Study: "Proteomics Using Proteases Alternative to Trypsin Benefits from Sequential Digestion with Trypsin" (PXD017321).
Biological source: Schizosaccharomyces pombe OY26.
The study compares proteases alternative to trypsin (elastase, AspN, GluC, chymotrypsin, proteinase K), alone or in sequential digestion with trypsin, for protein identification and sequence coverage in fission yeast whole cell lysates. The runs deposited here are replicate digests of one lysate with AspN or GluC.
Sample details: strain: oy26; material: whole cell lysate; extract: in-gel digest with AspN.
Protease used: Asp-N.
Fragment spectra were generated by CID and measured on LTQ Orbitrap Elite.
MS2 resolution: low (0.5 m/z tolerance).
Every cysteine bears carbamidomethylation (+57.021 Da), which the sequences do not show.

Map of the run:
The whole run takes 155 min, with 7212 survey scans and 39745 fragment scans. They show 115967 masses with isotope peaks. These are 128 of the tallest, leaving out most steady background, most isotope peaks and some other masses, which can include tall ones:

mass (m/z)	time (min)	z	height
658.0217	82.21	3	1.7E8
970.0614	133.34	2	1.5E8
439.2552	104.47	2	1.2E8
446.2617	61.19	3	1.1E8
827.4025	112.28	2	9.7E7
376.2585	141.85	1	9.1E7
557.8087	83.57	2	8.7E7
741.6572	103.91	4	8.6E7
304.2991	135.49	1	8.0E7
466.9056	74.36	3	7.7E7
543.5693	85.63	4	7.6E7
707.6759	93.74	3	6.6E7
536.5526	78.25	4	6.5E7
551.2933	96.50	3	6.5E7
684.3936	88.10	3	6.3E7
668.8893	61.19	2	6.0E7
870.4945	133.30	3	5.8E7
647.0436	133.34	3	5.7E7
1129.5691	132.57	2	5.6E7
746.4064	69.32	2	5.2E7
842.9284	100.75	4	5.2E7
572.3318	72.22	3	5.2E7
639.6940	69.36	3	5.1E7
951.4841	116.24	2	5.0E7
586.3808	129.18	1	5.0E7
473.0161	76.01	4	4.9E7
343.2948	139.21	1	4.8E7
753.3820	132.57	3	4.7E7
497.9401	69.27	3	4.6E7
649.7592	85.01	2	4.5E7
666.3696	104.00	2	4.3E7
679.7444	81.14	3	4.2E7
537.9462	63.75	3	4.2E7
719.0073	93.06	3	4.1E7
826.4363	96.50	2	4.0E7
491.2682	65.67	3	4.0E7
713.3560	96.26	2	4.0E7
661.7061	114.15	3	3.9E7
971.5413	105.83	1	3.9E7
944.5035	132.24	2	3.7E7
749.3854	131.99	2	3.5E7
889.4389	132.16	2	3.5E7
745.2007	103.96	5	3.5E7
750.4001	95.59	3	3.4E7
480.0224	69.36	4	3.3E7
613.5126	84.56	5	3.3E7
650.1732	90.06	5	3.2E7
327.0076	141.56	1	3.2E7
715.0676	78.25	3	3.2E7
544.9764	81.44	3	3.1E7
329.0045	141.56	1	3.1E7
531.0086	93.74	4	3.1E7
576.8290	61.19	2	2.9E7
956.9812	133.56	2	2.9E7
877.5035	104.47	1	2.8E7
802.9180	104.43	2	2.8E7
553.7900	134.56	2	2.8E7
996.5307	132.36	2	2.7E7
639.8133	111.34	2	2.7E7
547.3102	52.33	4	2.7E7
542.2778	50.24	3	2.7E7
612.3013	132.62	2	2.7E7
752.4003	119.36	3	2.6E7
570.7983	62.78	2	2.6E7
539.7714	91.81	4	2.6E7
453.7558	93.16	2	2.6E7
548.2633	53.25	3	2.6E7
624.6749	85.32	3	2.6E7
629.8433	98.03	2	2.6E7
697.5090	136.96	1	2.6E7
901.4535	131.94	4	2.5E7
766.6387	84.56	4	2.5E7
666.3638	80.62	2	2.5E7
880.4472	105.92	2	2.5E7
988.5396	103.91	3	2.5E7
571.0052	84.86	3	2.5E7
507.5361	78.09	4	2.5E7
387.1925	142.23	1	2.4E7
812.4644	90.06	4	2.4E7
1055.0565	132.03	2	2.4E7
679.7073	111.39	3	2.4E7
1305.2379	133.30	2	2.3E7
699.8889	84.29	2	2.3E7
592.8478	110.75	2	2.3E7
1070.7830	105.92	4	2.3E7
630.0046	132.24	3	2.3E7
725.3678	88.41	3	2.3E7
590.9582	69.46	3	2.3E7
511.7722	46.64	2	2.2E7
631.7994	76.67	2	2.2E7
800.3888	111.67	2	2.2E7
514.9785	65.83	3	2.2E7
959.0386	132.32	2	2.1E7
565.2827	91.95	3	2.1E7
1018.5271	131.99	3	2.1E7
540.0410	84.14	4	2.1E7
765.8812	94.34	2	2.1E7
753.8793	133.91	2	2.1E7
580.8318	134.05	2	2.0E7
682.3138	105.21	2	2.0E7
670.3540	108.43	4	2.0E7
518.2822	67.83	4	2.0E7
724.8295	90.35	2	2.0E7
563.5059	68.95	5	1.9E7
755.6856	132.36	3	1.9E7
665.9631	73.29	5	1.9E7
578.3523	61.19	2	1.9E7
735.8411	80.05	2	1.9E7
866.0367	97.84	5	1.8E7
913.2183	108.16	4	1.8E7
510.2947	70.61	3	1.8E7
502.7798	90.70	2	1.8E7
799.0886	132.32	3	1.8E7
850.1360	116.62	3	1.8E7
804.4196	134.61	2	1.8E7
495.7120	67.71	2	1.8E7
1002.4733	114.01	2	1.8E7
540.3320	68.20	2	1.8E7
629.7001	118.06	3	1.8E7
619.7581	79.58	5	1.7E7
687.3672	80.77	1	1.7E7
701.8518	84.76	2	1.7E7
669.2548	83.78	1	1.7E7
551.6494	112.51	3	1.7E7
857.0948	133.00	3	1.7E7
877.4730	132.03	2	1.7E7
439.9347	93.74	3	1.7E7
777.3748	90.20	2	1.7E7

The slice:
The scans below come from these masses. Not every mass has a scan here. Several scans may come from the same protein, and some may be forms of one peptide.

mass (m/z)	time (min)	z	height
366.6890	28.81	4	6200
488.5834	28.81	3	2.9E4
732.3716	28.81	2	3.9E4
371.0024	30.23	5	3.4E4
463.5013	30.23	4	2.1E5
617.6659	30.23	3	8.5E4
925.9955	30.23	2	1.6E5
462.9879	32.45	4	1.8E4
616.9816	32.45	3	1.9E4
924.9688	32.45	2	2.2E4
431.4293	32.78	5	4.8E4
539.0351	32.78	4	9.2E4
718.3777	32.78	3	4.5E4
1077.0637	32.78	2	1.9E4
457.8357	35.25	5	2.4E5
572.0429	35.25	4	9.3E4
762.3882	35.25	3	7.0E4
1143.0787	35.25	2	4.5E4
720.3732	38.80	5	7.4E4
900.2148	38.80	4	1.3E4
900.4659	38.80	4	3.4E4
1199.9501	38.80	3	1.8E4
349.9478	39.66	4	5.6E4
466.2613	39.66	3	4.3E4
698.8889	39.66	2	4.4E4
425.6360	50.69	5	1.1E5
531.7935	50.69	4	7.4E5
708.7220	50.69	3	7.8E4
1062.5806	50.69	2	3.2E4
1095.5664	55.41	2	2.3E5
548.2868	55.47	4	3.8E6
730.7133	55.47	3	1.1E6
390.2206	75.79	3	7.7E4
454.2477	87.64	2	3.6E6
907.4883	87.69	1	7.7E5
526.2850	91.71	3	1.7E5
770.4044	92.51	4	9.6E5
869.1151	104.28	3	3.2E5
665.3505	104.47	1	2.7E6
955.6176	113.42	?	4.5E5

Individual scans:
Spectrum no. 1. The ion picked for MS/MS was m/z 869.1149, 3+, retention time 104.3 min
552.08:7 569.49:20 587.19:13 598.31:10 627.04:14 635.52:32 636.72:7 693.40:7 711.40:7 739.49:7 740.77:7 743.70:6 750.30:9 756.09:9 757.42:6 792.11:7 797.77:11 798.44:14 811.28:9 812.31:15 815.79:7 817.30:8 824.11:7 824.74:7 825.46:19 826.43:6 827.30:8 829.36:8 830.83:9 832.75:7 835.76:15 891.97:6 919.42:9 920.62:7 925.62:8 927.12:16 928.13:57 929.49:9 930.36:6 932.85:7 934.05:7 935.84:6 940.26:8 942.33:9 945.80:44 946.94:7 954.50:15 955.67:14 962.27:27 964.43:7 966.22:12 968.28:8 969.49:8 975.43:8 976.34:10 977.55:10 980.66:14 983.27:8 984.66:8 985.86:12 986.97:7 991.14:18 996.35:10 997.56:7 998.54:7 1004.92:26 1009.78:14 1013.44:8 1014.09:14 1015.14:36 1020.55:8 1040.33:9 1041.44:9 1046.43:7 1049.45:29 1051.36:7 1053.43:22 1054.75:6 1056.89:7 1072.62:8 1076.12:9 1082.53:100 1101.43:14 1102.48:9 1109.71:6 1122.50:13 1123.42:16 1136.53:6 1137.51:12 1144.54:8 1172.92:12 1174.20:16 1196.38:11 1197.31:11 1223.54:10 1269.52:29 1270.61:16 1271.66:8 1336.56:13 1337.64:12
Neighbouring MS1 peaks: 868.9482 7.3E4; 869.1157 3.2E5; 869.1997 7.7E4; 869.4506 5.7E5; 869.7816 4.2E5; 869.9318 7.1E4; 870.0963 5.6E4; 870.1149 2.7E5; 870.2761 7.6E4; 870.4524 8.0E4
Candidate: DVFFAGIKEESLPAFENLSIHKN - 99%
Peak annotations: 598.31 y5, 711.40 y6, 825.46 y7, 954.50 y8, 1101.43 y9, 1269.52 y11, 635.52 y11²⁺, 928.13 y16²⁺, 1013.44 y18²⁺, 1122.50 y20²⁺, 1196.38 y21²⁺, 750.30 b7, 1136.53 b10, 1223.54 b11, 1336.56 b12, 693.40 y6-H2O, 1102.48 y9 M+1, 1270.61 y11 M+1, 1337.64 b12 M+1

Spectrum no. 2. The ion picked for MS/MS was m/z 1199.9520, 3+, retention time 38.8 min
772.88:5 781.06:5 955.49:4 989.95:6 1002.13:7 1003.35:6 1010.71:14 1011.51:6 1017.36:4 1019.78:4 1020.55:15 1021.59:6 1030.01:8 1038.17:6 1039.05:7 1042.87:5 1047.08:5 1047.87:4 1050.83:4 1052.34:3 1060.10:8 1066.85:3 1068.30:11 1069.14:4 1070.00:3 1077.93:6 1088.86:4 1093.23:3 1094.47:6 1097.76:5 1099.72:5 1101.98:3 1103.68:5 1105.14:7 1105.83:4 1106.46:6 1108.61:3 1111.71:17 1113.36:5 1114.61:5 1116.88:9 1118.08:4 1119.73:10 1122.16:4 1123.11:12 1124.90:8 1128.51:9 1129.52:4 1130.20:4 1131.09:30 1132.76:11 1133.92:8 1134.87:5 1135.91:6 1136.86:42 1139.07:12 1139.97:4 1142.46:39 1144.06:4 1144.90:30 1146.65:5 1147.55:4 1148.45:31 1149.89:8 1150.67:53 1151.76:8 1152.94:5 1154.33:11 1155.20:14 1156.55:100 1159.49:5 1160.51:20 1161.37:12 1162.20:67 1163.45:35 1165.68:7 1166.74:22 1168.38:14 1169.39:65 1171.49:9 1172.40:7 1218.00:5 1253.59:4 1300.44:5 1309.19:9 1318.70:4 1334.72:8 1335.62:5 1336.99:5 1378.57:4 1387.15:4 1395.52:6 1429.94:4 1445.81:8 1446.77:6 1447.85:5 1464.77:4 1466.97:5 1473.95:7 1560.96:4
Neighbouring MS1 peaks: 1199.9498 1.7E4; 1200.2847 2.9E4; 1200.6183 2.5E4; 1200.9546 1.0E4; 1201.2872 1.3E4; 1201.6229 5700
Candidate: DQPRRRRQAPQGNEAFAREGKEARANNAAHPV - 90%
Peak annotations: 1020.55 y10, 1334.72 y13, 1169.39 y22²⁺, 1560.96 b13, 1068.30 b18²⁺, 1132.76 b19²⁺, 1445.81 y14-H2O, 1010.71 y19-H2O²⁺, 1021.59 y10 M+1, 1335.62 y13 M+1

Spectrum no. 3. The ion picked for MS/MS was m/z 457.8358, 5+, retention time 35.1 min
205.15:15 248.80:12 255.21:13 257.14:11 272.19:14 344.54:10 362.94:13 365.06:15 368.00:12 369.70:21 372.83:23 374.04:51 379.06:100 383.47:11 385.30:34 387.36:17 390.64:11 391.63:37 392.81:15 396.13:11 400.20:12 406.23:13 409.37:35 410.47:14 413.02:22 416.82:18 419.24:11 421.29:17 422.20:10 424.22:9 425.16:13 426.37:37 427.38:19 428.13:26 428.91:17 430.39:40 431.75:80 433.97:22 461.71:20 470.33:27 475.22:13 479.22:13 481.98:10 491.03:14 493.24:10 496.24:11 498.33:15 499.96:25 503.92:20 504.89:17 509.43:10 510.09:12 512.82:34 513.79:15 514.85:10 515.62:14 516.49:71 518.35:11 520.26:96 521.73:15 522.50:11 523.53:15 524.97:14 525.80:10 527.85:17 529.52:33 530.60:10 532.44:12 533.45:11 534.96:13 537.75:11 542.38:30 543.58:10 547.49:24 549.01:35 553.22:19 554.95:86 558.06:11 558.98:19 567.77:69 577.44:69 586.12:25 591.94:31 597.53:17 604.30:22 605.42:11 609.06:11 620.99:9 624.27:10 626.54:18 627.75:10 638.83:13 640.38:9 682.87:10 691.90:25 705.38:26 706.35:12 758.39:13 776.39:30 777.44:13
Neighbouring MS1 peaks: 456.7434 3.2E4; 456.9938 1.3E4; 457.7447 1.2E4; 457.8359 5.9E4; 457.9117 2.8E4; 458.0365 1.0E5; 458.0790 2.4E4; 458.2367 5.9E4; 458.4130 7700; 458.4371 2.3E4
Candidate: DRHSQTGRVDTKKATERGWG - 99%
Peak annotations: 475.22 y4, 604.30 y5, 705.38 y6, 776.39 y7, 554.95 y15³⁺, 272.19 b2, 409.37 b3, 496.24 b4, 624.27 b5, 391.63 b7²⁺, 567.77 y10²⁺ or b10-H2O²⁺, 605.42 y5 M+1, 706.35 y6 M+1, 777.44 y7 M+1

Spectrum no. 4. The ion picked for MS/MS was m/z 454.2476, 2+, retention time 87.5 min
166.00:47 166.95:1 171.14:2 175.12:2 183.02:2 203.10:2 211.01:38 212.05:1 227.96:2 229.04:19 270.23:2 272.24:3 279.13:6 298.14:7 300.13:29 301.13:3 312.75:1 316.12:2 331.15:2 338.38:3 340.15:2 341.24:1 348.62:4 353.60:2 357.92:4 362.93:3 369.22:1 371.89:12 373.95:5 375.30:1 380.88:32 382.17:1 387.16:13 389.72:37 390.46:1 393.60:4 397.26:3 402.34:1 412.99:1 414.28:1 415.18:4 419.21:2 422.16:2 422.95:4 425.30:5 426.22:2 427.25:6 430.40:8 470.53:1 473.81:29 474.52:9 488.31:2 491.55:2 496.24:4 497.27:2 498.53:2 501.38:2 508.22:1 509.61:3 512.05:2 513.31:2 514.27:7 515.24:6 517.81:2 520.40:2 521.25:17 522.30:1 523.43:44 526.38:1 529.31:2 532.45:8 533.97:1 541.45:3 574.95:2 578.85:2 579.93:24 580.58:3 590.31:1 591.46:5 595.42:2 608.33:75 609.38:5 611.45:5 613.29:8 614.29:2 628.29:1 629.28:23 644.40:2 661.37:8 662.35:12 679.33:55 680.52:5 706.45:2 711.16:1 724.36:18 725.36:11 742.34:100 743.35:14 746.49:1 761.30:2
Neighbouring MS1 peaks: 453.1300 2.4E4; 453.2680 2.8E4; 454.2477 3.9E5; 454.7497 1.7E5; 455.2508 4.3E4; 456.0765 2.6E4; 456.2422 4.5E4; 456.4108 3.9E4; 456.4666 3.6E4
Candidate: [Acetyl]-SVASKNLF - 99%
Peak annotations: 166.00 y1, 279.13 y2, 521.25 y4, 608.33 y5, 679.33 y6, 340.15 y6²⁺, 389.72 y7²⁺, 229.04 b2, 300.13 b3, 387.16 b4, 515.24 b5, 629.28 b6, 742.34 b7, 371.89 b7²⁺, 661.37 y6-H2O, 662.35 y6-NH3, 211.01 b2-H2O, 724.36 b7-H2O, 522.30 y4 M+1, 609.38 y5 M+1, 680.52 y6 M+1, 743.35 b7 M+1

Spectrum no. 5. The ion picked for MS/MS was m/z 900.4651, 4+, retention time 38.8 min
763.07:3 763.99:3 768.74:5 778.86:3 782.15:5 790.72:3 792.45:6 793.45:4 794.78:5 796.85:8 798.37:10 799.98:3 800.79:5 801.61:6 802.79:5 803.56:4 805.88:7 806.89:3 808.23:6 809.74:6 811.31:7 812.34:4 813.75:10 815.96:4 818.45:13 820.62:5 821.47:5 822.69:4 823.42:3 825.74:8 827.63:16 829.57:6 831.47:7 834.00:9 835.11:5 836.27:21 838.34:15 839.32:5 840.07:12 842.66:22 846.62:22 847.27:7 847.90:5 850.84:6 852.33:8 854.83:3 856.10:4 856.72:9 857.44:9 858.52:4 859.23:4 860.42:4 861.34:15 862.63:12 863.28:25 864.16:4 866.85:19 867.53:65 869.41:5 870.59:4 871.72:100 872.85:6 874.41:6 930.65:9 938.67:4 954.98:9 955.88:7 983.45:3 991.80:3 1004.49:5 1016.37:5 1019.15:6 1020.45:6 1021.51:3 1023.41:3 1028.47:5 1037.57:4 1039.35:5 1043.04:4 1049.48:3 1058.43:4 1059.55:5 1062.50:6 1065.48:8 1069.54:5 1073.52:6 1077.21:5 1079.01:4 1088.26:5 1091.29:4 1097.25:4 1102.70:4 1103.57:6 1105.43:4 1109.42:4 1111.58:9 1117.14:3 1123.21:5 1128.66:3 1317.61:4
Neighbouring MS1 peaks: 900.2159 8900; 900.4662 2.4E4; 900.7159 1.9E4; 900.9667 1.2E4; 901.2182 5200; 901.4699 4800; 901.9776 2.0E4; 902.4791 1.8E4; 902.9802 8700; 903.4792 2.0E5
Candidate: DQPRRRRQAPQGNEAFAREGKEARANNAAHPV with an M+1 precursor - 75%
Peak annotations: 930.65 y26³⁺, 954.98 y18²⁺ or b16²⁺

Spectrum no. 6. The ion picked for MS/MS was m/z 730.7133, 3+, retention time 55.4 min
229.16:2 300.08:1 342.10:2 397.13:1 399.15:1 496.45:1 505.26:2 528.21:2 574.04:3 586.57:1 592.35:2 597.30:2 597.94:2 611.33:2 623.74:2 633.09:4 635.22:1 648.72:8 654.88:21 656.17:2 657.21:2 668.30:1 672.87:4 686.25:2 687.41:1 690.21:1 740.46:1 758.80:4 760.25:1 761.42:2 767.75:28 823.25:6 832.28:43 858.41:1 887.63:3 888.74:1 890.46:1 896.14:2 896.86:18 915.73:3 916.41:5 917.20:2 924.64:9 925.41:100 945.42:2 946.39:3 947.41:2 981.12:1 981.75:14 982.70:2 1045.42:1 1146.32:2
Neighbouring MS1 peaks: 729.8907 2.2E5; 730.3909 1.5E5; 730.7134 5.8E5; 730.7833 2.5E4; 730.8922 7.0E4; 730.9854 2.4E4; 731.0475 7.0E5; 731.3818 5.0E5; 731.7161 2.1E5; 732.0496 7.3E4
Candidate: DLLGEETPAATTTEKKTAASR - 99%
Peak annotations: 761.42 y7, 633.09 y12²⁺, 767.75 y15²⁺, 832.28 y16²⁺, 896.86 y17²⁺, 925.41 y18²⁺, 981.75 y19²⁺, 654.88 y19³⁺, 229.16 b2, 672.87 b20³⁺, 887.63 y17-H2O²⁺

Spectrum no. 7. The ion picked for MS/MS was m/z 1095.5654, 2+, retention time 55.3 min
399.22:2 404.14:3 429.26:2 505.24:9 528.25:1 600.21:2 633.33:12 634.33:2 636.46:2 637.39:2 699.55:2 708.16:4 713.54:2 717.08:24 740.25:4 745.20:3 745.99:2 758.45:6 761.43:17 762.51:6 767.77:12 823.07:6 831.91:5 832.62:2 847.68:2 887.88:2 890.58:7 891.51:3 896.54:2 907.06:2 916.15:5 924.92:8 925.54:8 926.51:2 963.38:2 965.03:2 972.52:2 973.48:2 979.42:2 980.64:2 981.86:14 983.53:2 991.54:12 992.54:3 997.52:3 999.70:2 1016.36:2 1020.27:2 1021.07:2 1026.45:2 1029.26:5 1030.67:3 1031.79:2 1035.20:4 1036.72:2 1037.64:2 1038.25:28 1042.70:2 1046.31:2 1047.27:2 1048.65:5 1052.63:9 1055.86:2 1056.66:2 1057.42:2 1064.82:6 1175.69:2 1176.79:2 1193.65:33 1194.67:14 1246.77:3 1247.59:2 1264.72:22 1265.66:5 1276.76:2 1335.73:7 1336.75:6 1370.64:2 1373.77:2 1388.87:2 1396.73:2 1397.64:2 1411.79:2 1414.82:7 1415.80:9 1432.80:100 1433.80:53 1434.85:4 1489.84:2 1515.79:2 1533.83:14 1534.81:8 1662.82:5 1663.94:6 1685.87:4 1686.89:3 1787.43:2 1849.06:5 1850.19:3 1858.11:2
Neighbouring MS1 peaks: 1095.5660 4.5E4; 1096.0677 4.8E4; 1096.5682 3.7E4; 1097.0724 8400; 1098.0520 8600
Same neutral mass as scan 6, at another charge and at about the same time. Shared peaks include that scan's y7, y15²⁺, y16²⁺, y17²⁺, y18²⁺ and y19²⁺.
Candidate: DLLGEETPAATTTEKKTAASR - 99%
Peak annotations: 404.14 y4, 505.24 y5, 633.33 y6, 761.43 y7, 890.58 y8, 991.54 y9, 1193.65 y11, 1264.72 y12, 1335.73 y13, 1432.80 y14, 717.08 y14²⁺, 1533.83 y15, 767.77 y15²⁺, 1662.82 y16, 831.91 y16²⁺, 896.54 y17²⁺, 1849.06 y18, 924.92 y18²⁺, 981.86 y19²⁺, 1038.25 y20²⁺, 758.45 b7, 997.52 b10, 1685.87 b16, 1175.69 y11-H2O, 1246.77 y12-H2O, 1414.82 y14-H2O, 1415.80 y14-NH3, 972.52 y19-H2O²⁺, 740.25 b7-H2O, 979.42 b10-H2O, 634.33 y6 M+1, 762.51 y7 M+1, 891.51 y8 M+1, 992.54 y9 M+1, 1176.79 y11-H2O M+1, 1194.67 y11 M+1, 1265.66 y12 M+1, 1336.75 y13 M+1, 1433.80 y14 M+1, 1534.81 y15 M+1, 1663.94 y16 M+1, 1686.89 b16 M+1, 1850.19 y18 M+1

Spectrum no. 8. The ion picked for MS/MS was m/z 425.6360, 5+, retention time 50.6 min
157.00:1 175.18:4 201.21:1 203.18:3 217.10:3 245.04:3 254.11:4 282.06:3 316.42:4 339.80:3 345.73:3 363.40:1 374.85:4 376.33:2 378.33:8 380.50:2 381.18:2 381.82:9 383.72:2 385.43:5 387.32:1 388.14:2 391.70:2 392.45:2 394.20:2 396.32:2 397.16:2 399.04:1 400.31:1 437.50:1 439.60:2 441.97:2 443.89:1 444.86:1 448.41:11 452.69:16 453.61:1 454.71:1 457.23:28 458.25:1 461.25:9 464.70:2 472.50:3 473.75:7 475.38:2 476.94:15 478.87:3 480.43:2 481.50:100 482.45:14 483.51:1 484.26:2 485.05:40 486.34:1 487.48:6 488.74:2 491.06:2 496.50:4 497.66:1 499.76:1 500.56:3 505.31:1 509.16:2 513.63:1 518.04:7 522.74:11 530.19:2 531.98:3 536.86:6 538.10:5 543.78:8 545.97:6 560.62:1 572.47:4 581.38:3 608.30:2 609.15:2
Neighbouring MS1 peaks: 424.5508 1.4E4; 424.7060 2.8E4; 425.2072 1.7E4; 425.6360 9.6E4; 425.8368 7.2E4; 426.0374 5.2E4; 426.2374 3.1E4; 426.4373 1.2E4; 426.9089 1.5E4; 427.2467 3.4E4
Candidate: DSPPVPRELVAQSTTSRKR - 95%
Peak annotations: 518.04 y9²⁺, 543.78 y14³⁺, 203.18 b2, 545.97 b10²⁺, 581.38 b11²⁺

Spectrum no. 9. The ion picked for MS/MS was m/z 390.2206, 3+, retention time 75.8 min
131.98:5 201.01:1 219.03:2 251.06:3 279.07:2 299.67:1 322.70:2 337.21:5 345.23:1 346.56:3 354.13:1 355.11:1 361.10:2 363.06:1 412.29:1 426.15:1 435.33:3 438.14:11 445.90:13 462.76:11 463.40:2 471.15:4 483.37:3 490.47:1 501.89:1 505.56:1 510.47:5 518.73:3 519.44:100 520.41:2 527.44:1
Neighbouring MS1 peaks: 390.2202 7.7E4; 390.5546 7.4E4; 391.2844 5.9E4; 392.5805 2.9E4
Candidate: DYGRRYILL - 95%
Peak annotations: 131.98 y1, 445.90 y7²⁺, 462.76 b7²⁺, 519.44 b8²⁺, 510.47 b8-H2O²⁺, 251.06 a2

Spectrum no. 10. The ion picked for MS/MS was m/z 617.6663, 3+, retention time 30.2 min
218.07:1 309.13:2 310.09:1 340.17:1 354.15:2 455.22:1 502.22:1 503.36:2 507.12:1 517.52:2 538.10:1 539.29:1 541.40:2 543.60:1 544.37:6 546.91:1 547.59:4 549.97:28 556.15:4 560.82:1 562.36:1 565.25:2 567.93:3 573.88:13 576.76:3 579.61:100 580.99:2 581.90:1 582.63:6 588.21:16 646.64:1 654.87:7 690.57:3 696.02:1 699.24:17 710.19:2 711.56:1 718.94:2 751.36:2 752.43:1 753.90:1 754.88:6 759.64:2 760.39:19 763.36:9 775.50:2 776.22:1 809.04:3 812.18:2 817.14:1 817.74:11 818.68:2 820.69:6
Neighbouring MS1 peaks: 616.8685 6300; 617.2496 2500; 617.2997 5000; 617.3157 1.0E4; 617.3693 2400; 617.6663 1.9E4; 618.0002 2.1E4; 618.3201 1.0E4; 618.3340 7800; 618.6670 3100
Candidate: DPNQPTPRERTVNKKA - 90%
Peak annotations: 699.24 y12²⁺, 763.36 y13²⁺, 579.61 y15³⁺, 817.74 b14²⁺, 588.21 b15³⁺

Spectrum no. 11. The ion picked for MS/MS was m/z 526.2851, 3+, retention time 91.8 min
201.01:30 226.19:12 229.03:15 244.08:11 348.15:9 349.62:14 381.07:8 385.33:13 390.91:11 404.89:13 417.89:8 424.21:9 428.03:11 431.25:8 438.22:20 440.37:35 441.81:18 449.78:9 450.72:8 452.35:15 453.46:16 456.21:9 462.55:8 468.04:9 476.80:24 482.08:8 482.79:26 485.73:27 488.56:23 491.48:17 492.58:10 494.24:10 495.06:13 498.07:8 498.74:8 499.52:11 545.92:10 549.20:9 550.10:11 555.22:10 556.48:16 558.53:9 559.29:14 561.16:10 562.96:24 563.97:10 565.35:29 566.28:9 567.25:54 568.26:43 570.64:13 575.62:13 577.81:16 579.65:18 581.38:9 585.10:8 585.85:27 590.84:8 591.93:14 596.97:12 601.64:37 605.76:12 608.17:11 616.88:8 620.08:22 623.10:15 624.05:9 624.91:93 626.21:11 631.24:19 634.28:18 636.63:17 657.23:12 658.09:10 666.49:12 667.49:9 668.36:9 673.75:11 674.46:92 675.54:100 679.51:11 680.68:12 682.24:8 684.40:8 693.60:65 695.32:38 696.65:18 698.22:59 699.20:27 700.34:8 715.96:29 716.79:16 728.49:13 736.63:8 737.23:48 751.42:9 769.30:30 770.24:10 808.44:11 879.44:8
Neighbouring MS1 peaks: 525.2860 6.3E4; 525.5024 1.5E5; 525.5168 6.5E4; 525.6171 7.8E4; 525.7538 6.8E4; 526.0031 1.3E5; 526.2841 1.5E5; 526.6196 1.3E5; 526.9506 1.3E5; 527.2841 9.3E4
Candidate: DKPGLLALAMEKYQ - 99%
Peak annotations: 438.22 y3, 567.25 y4, 698.22 y5, 769.30 y6, 441.81 y7²⁺, 244.08 b2, 695.32 b7, 348.15 b7²⁺, 808.44 b8, 404.89 b8²⁺, 879.44 b9, 440.37 b9²⁺, 634.28 b12²⁺, 715.96 b13²⁺, 549.20 y4-H2O, 381.07 b4-NH3, 494.24 b5-NH3, 431.25 b9-H2O²⁺, 699.20 y5 M+1, 770.24 y6 M+1

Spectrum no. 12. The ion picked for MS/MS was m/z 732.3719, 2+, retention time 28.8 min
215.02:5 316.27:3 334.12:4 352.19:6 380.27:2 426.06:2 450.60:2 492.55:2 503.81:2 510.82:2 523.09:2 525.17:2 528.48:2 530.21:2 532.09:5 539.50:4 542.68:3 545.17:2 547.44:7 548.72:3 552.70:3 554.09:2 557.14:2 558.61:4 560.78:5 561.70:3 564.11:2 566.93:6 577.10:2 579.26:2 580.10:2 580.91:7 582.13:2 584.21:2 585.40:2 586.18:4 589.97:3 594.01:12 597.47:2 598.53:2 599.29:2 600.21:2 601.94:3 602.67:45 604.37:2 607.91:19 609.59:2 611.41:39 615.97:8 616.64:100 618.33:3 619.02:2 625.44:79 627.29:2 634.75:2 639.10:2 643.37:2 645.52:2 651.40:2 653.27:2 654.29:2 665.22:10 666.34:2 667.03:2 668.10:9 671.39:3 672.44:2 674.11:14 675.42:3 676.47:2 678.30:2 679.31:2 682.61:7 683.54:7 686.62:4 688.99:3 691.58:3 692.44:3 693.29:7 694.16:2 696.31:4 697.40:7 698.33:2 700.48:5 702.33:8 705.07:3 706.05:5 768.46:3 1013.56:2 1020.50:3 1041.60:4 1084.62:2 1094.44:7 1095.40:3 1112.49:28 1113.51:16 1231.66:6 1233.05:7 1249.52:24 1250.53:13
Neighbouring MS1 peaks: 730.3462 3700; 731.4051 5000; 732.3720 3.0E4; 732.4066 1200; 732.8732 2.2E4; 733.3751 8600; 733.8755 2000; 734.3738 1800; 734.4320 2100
Candidate: EGKEARANNAAHPV - 99%
Peak annotations: 215.02 y2, 352.19 y3, 1020.50 y10, 668.10 y13²⁺, 671.39 b6, 1041.60 b10, 1112.49 b11, 1249.52 b12, 625.44 b12²⁺, 674.11 b13²⁺, 334.12 y3-H2O, 426.06 b4-H2O, 1094.44 b11-H2O, 1231.66 b12-H2O, 665.22 b13-NH3²⁺ or b13-H2O²⁺, 1113.51 b11 M+1, 1250.53 b12 M+1

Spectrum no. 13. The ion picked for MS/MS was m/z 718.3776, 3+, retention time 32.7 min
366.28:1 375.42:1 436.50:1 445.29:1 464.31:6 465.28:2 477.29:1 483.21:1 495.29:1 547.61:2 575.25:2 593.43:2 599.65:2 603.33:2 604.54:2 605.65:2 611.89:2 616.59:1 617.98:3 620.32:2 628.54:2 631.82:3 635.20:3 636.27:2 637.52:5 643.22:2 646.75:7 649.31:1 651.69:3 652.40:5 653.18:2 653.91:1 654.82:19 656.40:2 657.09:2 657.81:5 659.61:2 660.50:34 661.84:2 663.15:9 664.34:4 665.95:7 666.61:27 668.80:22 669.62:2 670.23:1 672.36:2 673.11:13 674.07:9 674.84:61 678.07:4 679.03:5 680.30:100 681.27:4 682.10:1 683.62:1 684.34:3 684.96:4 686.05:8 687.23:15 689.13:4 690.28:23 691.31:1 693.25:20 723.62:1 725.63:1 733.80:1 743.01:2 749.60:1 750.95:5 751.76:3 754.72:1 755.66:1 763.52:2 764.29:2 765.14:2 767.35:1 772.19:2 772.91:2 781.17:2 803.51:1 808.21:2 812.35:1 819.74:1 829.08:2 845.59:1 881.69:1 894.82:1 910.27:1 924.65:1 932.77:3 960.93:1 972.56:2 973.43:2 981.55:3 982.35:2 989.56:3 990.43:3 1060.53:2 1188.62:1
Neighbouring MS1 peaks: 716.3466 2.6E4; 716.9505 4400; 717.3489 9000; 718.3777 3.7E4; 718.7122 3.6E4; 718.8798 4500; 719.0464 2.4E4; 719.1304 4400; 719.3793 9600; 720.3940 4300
Candidate: DQPRRRRQAPQGNEAFAR - 99%
Peak annotations: 464.31 y4, 989.56 y9, 673.11 y12²⁺, 750.95 y13²⁺, 829.08 y14²⁺, 680.30 y17³⁺, 660.50 b17³⁺, 690.28 y6-NH3, 465.28 y4 M+1, 691.31 y6-NH3 M+1, 990.43 y9 M+1

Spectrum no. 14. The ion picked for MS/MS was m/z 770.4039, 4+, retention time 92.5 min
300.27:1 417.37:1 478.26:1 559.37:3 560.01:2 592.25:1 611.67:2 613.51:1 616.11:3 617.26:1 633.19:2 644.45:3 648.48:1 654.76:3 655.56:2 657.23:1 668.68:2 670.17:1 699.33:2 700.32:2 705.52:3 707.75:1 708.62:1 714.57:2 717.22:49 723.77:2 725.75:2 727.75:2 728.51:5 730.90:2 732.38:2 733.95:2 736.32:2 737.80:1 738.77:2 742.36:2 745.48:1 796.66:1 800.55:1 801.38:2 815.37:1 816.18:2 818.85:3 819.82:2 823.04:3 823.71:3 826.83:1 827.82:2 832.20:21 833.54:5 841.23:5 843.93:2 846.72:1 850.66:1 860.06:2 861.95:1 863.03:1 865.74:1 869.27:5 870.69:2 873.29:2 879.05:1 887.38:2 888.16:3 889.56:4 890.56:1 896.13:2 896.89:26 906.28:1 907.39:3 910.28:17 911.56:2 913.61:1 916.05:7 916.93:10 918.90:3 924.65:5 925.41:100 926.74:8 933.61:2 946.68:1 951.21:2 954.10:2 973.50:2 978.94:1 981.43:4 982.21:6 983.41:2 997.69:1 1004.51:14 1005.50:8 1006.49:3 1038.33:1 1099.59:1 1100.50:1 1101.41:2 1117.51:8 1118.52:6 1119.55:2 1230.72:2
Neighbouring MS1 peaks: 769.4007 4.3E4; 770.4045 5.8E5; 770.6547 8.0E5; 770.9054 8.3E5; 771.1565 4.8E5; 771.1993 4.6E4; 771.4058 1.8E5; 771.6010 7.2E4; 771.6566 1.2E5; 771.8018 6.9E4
Relative to scan 6, this peptide measures about 888.47 Da heavier. Shared peaks include scan 6's y16²⁺, y17²⁺, y18²⁺ and y19²⁺. Shifted by that mass: scan 6's b2 to 1117.51 (b10 here).
Candidate: [Acetyl]-SVASKNLFDLLGEETPAATTTEKKTAASR - 99%
Peak annotations: 717.22 y14²⁺, 832.20 y16²⁺, 896.89 y17²⁺, 925.41 y18²⁺, 981.43 y19²⁺, 889.56 b8, 1004.51 b9, 1117.51 b10, 559.37 b10²⁺, 644.45 b12²⁺, 910.28 b26-H2O³⁺, 1005.50 b9 M+1, 1118.52 b10 M+1

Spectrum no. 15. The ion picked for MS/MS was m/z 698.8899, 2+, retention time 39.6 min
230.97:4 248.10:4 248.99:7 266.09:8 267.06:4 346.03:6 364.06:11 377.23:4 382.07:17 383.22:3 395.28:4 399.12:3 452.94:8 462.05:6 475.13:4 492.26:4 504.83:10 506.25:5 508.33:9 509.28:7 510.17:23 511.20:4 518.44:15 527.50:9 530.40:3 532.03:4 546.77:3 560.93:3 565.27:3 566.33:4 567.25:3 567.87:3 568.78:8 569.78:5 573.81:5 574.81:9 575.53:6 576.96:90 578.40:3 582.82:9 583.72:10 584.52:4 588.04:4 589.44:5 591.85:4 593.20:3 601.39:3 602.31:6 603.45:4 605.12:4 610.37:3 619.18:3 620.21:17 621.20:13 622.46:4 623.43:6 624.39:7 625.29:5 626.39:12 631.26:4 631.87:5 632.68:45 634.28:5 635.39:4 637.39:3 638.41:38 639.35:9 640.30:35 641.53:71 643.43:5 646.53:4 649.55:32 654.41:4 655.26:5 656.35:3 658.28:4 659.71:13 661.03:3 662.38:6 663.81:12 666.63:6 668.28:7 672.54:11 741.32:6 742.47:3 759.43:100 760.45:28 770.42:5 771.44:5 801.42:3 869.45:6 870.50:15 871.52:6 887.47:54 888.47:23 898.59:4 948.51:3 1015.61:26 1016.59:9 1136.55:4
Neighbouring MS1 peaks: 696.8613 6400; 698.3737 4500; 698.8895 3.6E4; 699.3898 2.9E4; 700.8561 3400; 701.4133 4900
Candidate: DEHKQPRKFLV - 99%
Peak annotations: 506.25 y4, 662.38 y5, 759.43 y6, 887.47 y7, 1015.61 y8, 508.33 y8²⁺, 576.96 y9²⁺, 641.53 y10²⁺, 382.07 b3, 510.17 b4, 638.41 b5, 583.72 b9²⁺, 640.30 b10²⁺, 870.50 y7-NH3, 364.06 b3-H2O, 492.26 b4-H2O, 620.21 b5-H2O, 383.22 b3 M+1, 511.20 b4 M+1, 639.35 b5 M+1, 760.45 y6 M+1, 871.52 y7-NH3 M+1, 888.47 y7 M+1, 1016.59 y8 M+1

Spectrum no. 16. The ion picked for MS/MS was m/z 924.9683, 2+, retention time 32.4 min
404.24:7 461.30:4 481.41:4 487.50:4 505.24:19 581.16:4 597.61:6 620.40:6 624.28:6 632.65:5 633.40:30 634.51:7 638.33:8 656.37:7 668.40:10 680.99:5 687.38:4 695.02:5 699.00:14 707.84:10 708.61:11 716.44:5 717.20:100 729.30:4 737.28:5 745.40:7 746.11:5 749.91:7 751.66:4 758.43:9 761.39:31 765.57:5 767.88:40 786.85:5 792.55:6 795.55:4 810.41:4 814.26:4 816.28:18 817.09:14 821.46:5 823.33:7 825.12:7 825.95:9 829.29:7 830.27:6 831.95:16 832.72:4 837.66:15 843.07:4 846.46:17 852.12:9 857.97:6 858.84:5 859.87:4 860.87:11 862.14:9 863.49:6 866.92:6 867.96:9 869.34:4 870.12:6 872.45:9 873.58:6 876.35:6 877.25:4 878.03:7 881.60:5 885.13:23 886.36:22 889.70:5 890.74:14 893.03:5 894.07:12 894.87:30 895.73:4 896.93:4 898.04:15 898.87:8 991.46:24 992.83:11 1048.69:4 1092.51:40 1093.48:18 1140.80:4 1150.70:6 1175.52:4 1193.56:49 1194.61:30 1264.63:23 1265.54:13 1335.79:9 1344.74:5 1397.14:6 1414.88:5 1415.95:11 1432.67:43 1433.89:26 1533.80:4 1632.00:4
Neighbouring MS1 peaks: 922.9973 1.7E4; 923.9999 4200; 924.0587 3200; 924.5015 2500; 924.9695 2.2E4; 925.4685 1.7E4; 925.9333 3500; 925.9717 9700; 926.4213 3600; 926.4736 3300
Compared with scan 7, the neutral mass is about 341.19 Da lighter. Recurring here: that scan's y11, y12, y13, y14, y14²⁺, y15, y15²⁺ and y16²⁺. Moved by the same mass: that scan's b10 to 656.37 (b7 here), b16 to 1344.74 (b13 here).
Candidate: GEETPAATTTEKKTAASR - 99%
Peak annotations: 404.24 y4, 505.24 y5, 633.40 y6, 761.39 y7, 991.46 y9, 1092.51 y10, 1193.56 y11, 1264.63 y12, 1335.79 y13, 668.40 y13²⁺, 1432.67 y14, 717.20 y14²⁺, 1533.80 y15, 767.88 y15²⁺, 831.95 y16²⁺, 656.37 b7, 1344.74 b13, 872.45 y8-H2O, 1175.52 y11-H2O, 707.84 y14-H2O²⁺, 758.43 y15-H2O²⁺, 638.33 b7-H2O, 729.30 a8, 634.51 y6 M+1, 873.58 y8-H2O M+1, 1093.48 y10 M+1, 1194.61 y11 M+1, 1265.54 y12 M+1

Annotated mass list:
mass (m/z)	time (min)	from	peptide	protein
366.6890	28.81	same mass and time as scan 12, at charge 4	EGKEARANNAAHPV	oga1
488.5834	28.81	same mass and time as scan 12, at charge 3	EGKEARANNAAHPV	oga1
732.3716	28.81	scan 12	EGKEARANNAAHPV	oga1
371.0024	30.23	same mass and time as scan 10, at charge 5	DPNQPTPRERTVNKKA	oga1
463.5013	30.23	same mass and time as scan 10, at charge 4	DPNQPTPRERTVNKKA	oga1
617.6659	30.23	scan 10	DPNQPTPRERTVNKKA	oga1
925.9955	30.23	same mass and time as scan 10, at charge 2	DPNQPTPRERTVNKKA	oga1
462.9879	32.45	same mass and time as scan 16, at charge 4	GEETPAATTTEKKTAASR	oga1
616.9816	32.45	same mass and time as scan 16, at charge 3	GEETPAATTTEKKTAASR	oga1
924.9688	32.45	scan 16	GEETPAATTTEKKTAASR	oga1
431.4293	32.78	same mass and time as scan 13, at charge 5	DQPRRRRQAPQGNEAFAR	oga1
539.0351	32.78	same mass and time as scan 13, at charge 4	DQPRRRRQAPQGNEAFAR	oga1
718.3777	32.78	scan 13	DQPRRRRQAPQGNEAFAR	oga1
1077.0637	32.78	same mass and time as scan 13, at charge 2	DQPRRRRQAPQGNEAFAR	oga1
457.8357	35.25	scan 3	DRHSQTGRVDTKKATERGWG	oga1
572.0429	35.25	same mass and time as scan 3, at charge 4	DRHSQTGRVDTKKATERGWG	oga1
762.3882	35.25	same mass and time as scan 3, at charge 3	DRHSQTGRVDTKKATERGWG	oga1
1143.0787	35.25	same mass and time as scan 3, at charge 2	DRHSQTGRVDTKKATERGWG	oga1
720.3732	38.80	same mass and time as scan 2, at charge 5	DQPRRRRQAPQGNEAFAREGKEARANNAAHPV	oga1
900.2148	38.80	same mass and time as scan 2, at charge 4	DQPRRRRQAPQGNEAFAREGKEARANNAAHPV	oga1
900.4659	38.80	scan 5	DQPRRRRQAPQGNEAFAREGKEARANNAAHPV with an M+1 precursor (uncertain)	oga1, if the peptide is right
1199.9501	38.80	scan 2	DQPRRRRQAPQGNEAFAREGKEARANNAAHPV	oga1
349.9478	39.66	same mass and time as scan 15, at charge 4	DEHKQPRKFLV	ntp1
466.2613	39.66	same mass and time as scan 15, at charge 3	DEHKQPRKFLV	ntp1
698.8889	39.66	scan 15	DEHKQPRKFLV	ntp1
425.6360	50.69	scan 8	DSPPVPRELVAQSTTSRKR	oga1
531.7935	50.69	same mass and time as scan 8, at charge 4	DSPPVPRELVAQSTTSRKR	oga1
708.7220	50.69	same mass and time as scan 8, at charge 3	DSPPVPRELVAQSTTSRKR	oga1
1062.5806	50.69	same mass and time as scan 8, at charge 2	DSPPVPRELVAQSTTSRKR	oga1
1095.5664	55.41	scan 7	DLLGEETPAATTTEKKTAASR	oga1
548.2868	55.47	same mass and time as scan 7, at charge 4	DLLGEETPAATTTEKKTAASR	oga1
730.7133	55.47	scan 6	DLLGEETPAATTTEKKTAASR	oga1
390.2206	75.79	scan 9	DYGRRYILL	ntp1
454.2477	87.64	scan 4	[Acetyl]-SVASKNLF	oga1
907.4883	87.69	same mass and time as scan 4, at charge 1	[Acetyl]-SVASKNLF	oga1
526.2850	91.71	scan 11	DKPGLLALAMEKYQ	ntp1
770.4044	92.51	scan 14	[Acetyl]-SVASKNLFDLLGEETPAATTTEKKTAASR	oga1
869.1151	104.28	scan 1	DVFFAGIKEESLPAFENLSIHKN	ntp1
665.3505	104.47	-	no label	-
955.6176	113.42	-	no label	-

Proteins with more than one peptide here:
- Scans 1, 9, 11 and 15: 4 peptides of Cytosolic neutral trehalase (ntp1, O42893). These scans cover residues 73-83, 147-155, 251-264 and 713-735 of its 735 residues.
- Scans 2, 3, 4, 6, 7, 8, 10, 12, 13, 14 and 16: 10 peptides of Ribosome-associated protein oga1 (oga1, O42914). These scans cover residues 2-30, 36-102 and 123-142 of its 284 residues. Scan 5 may belong here too.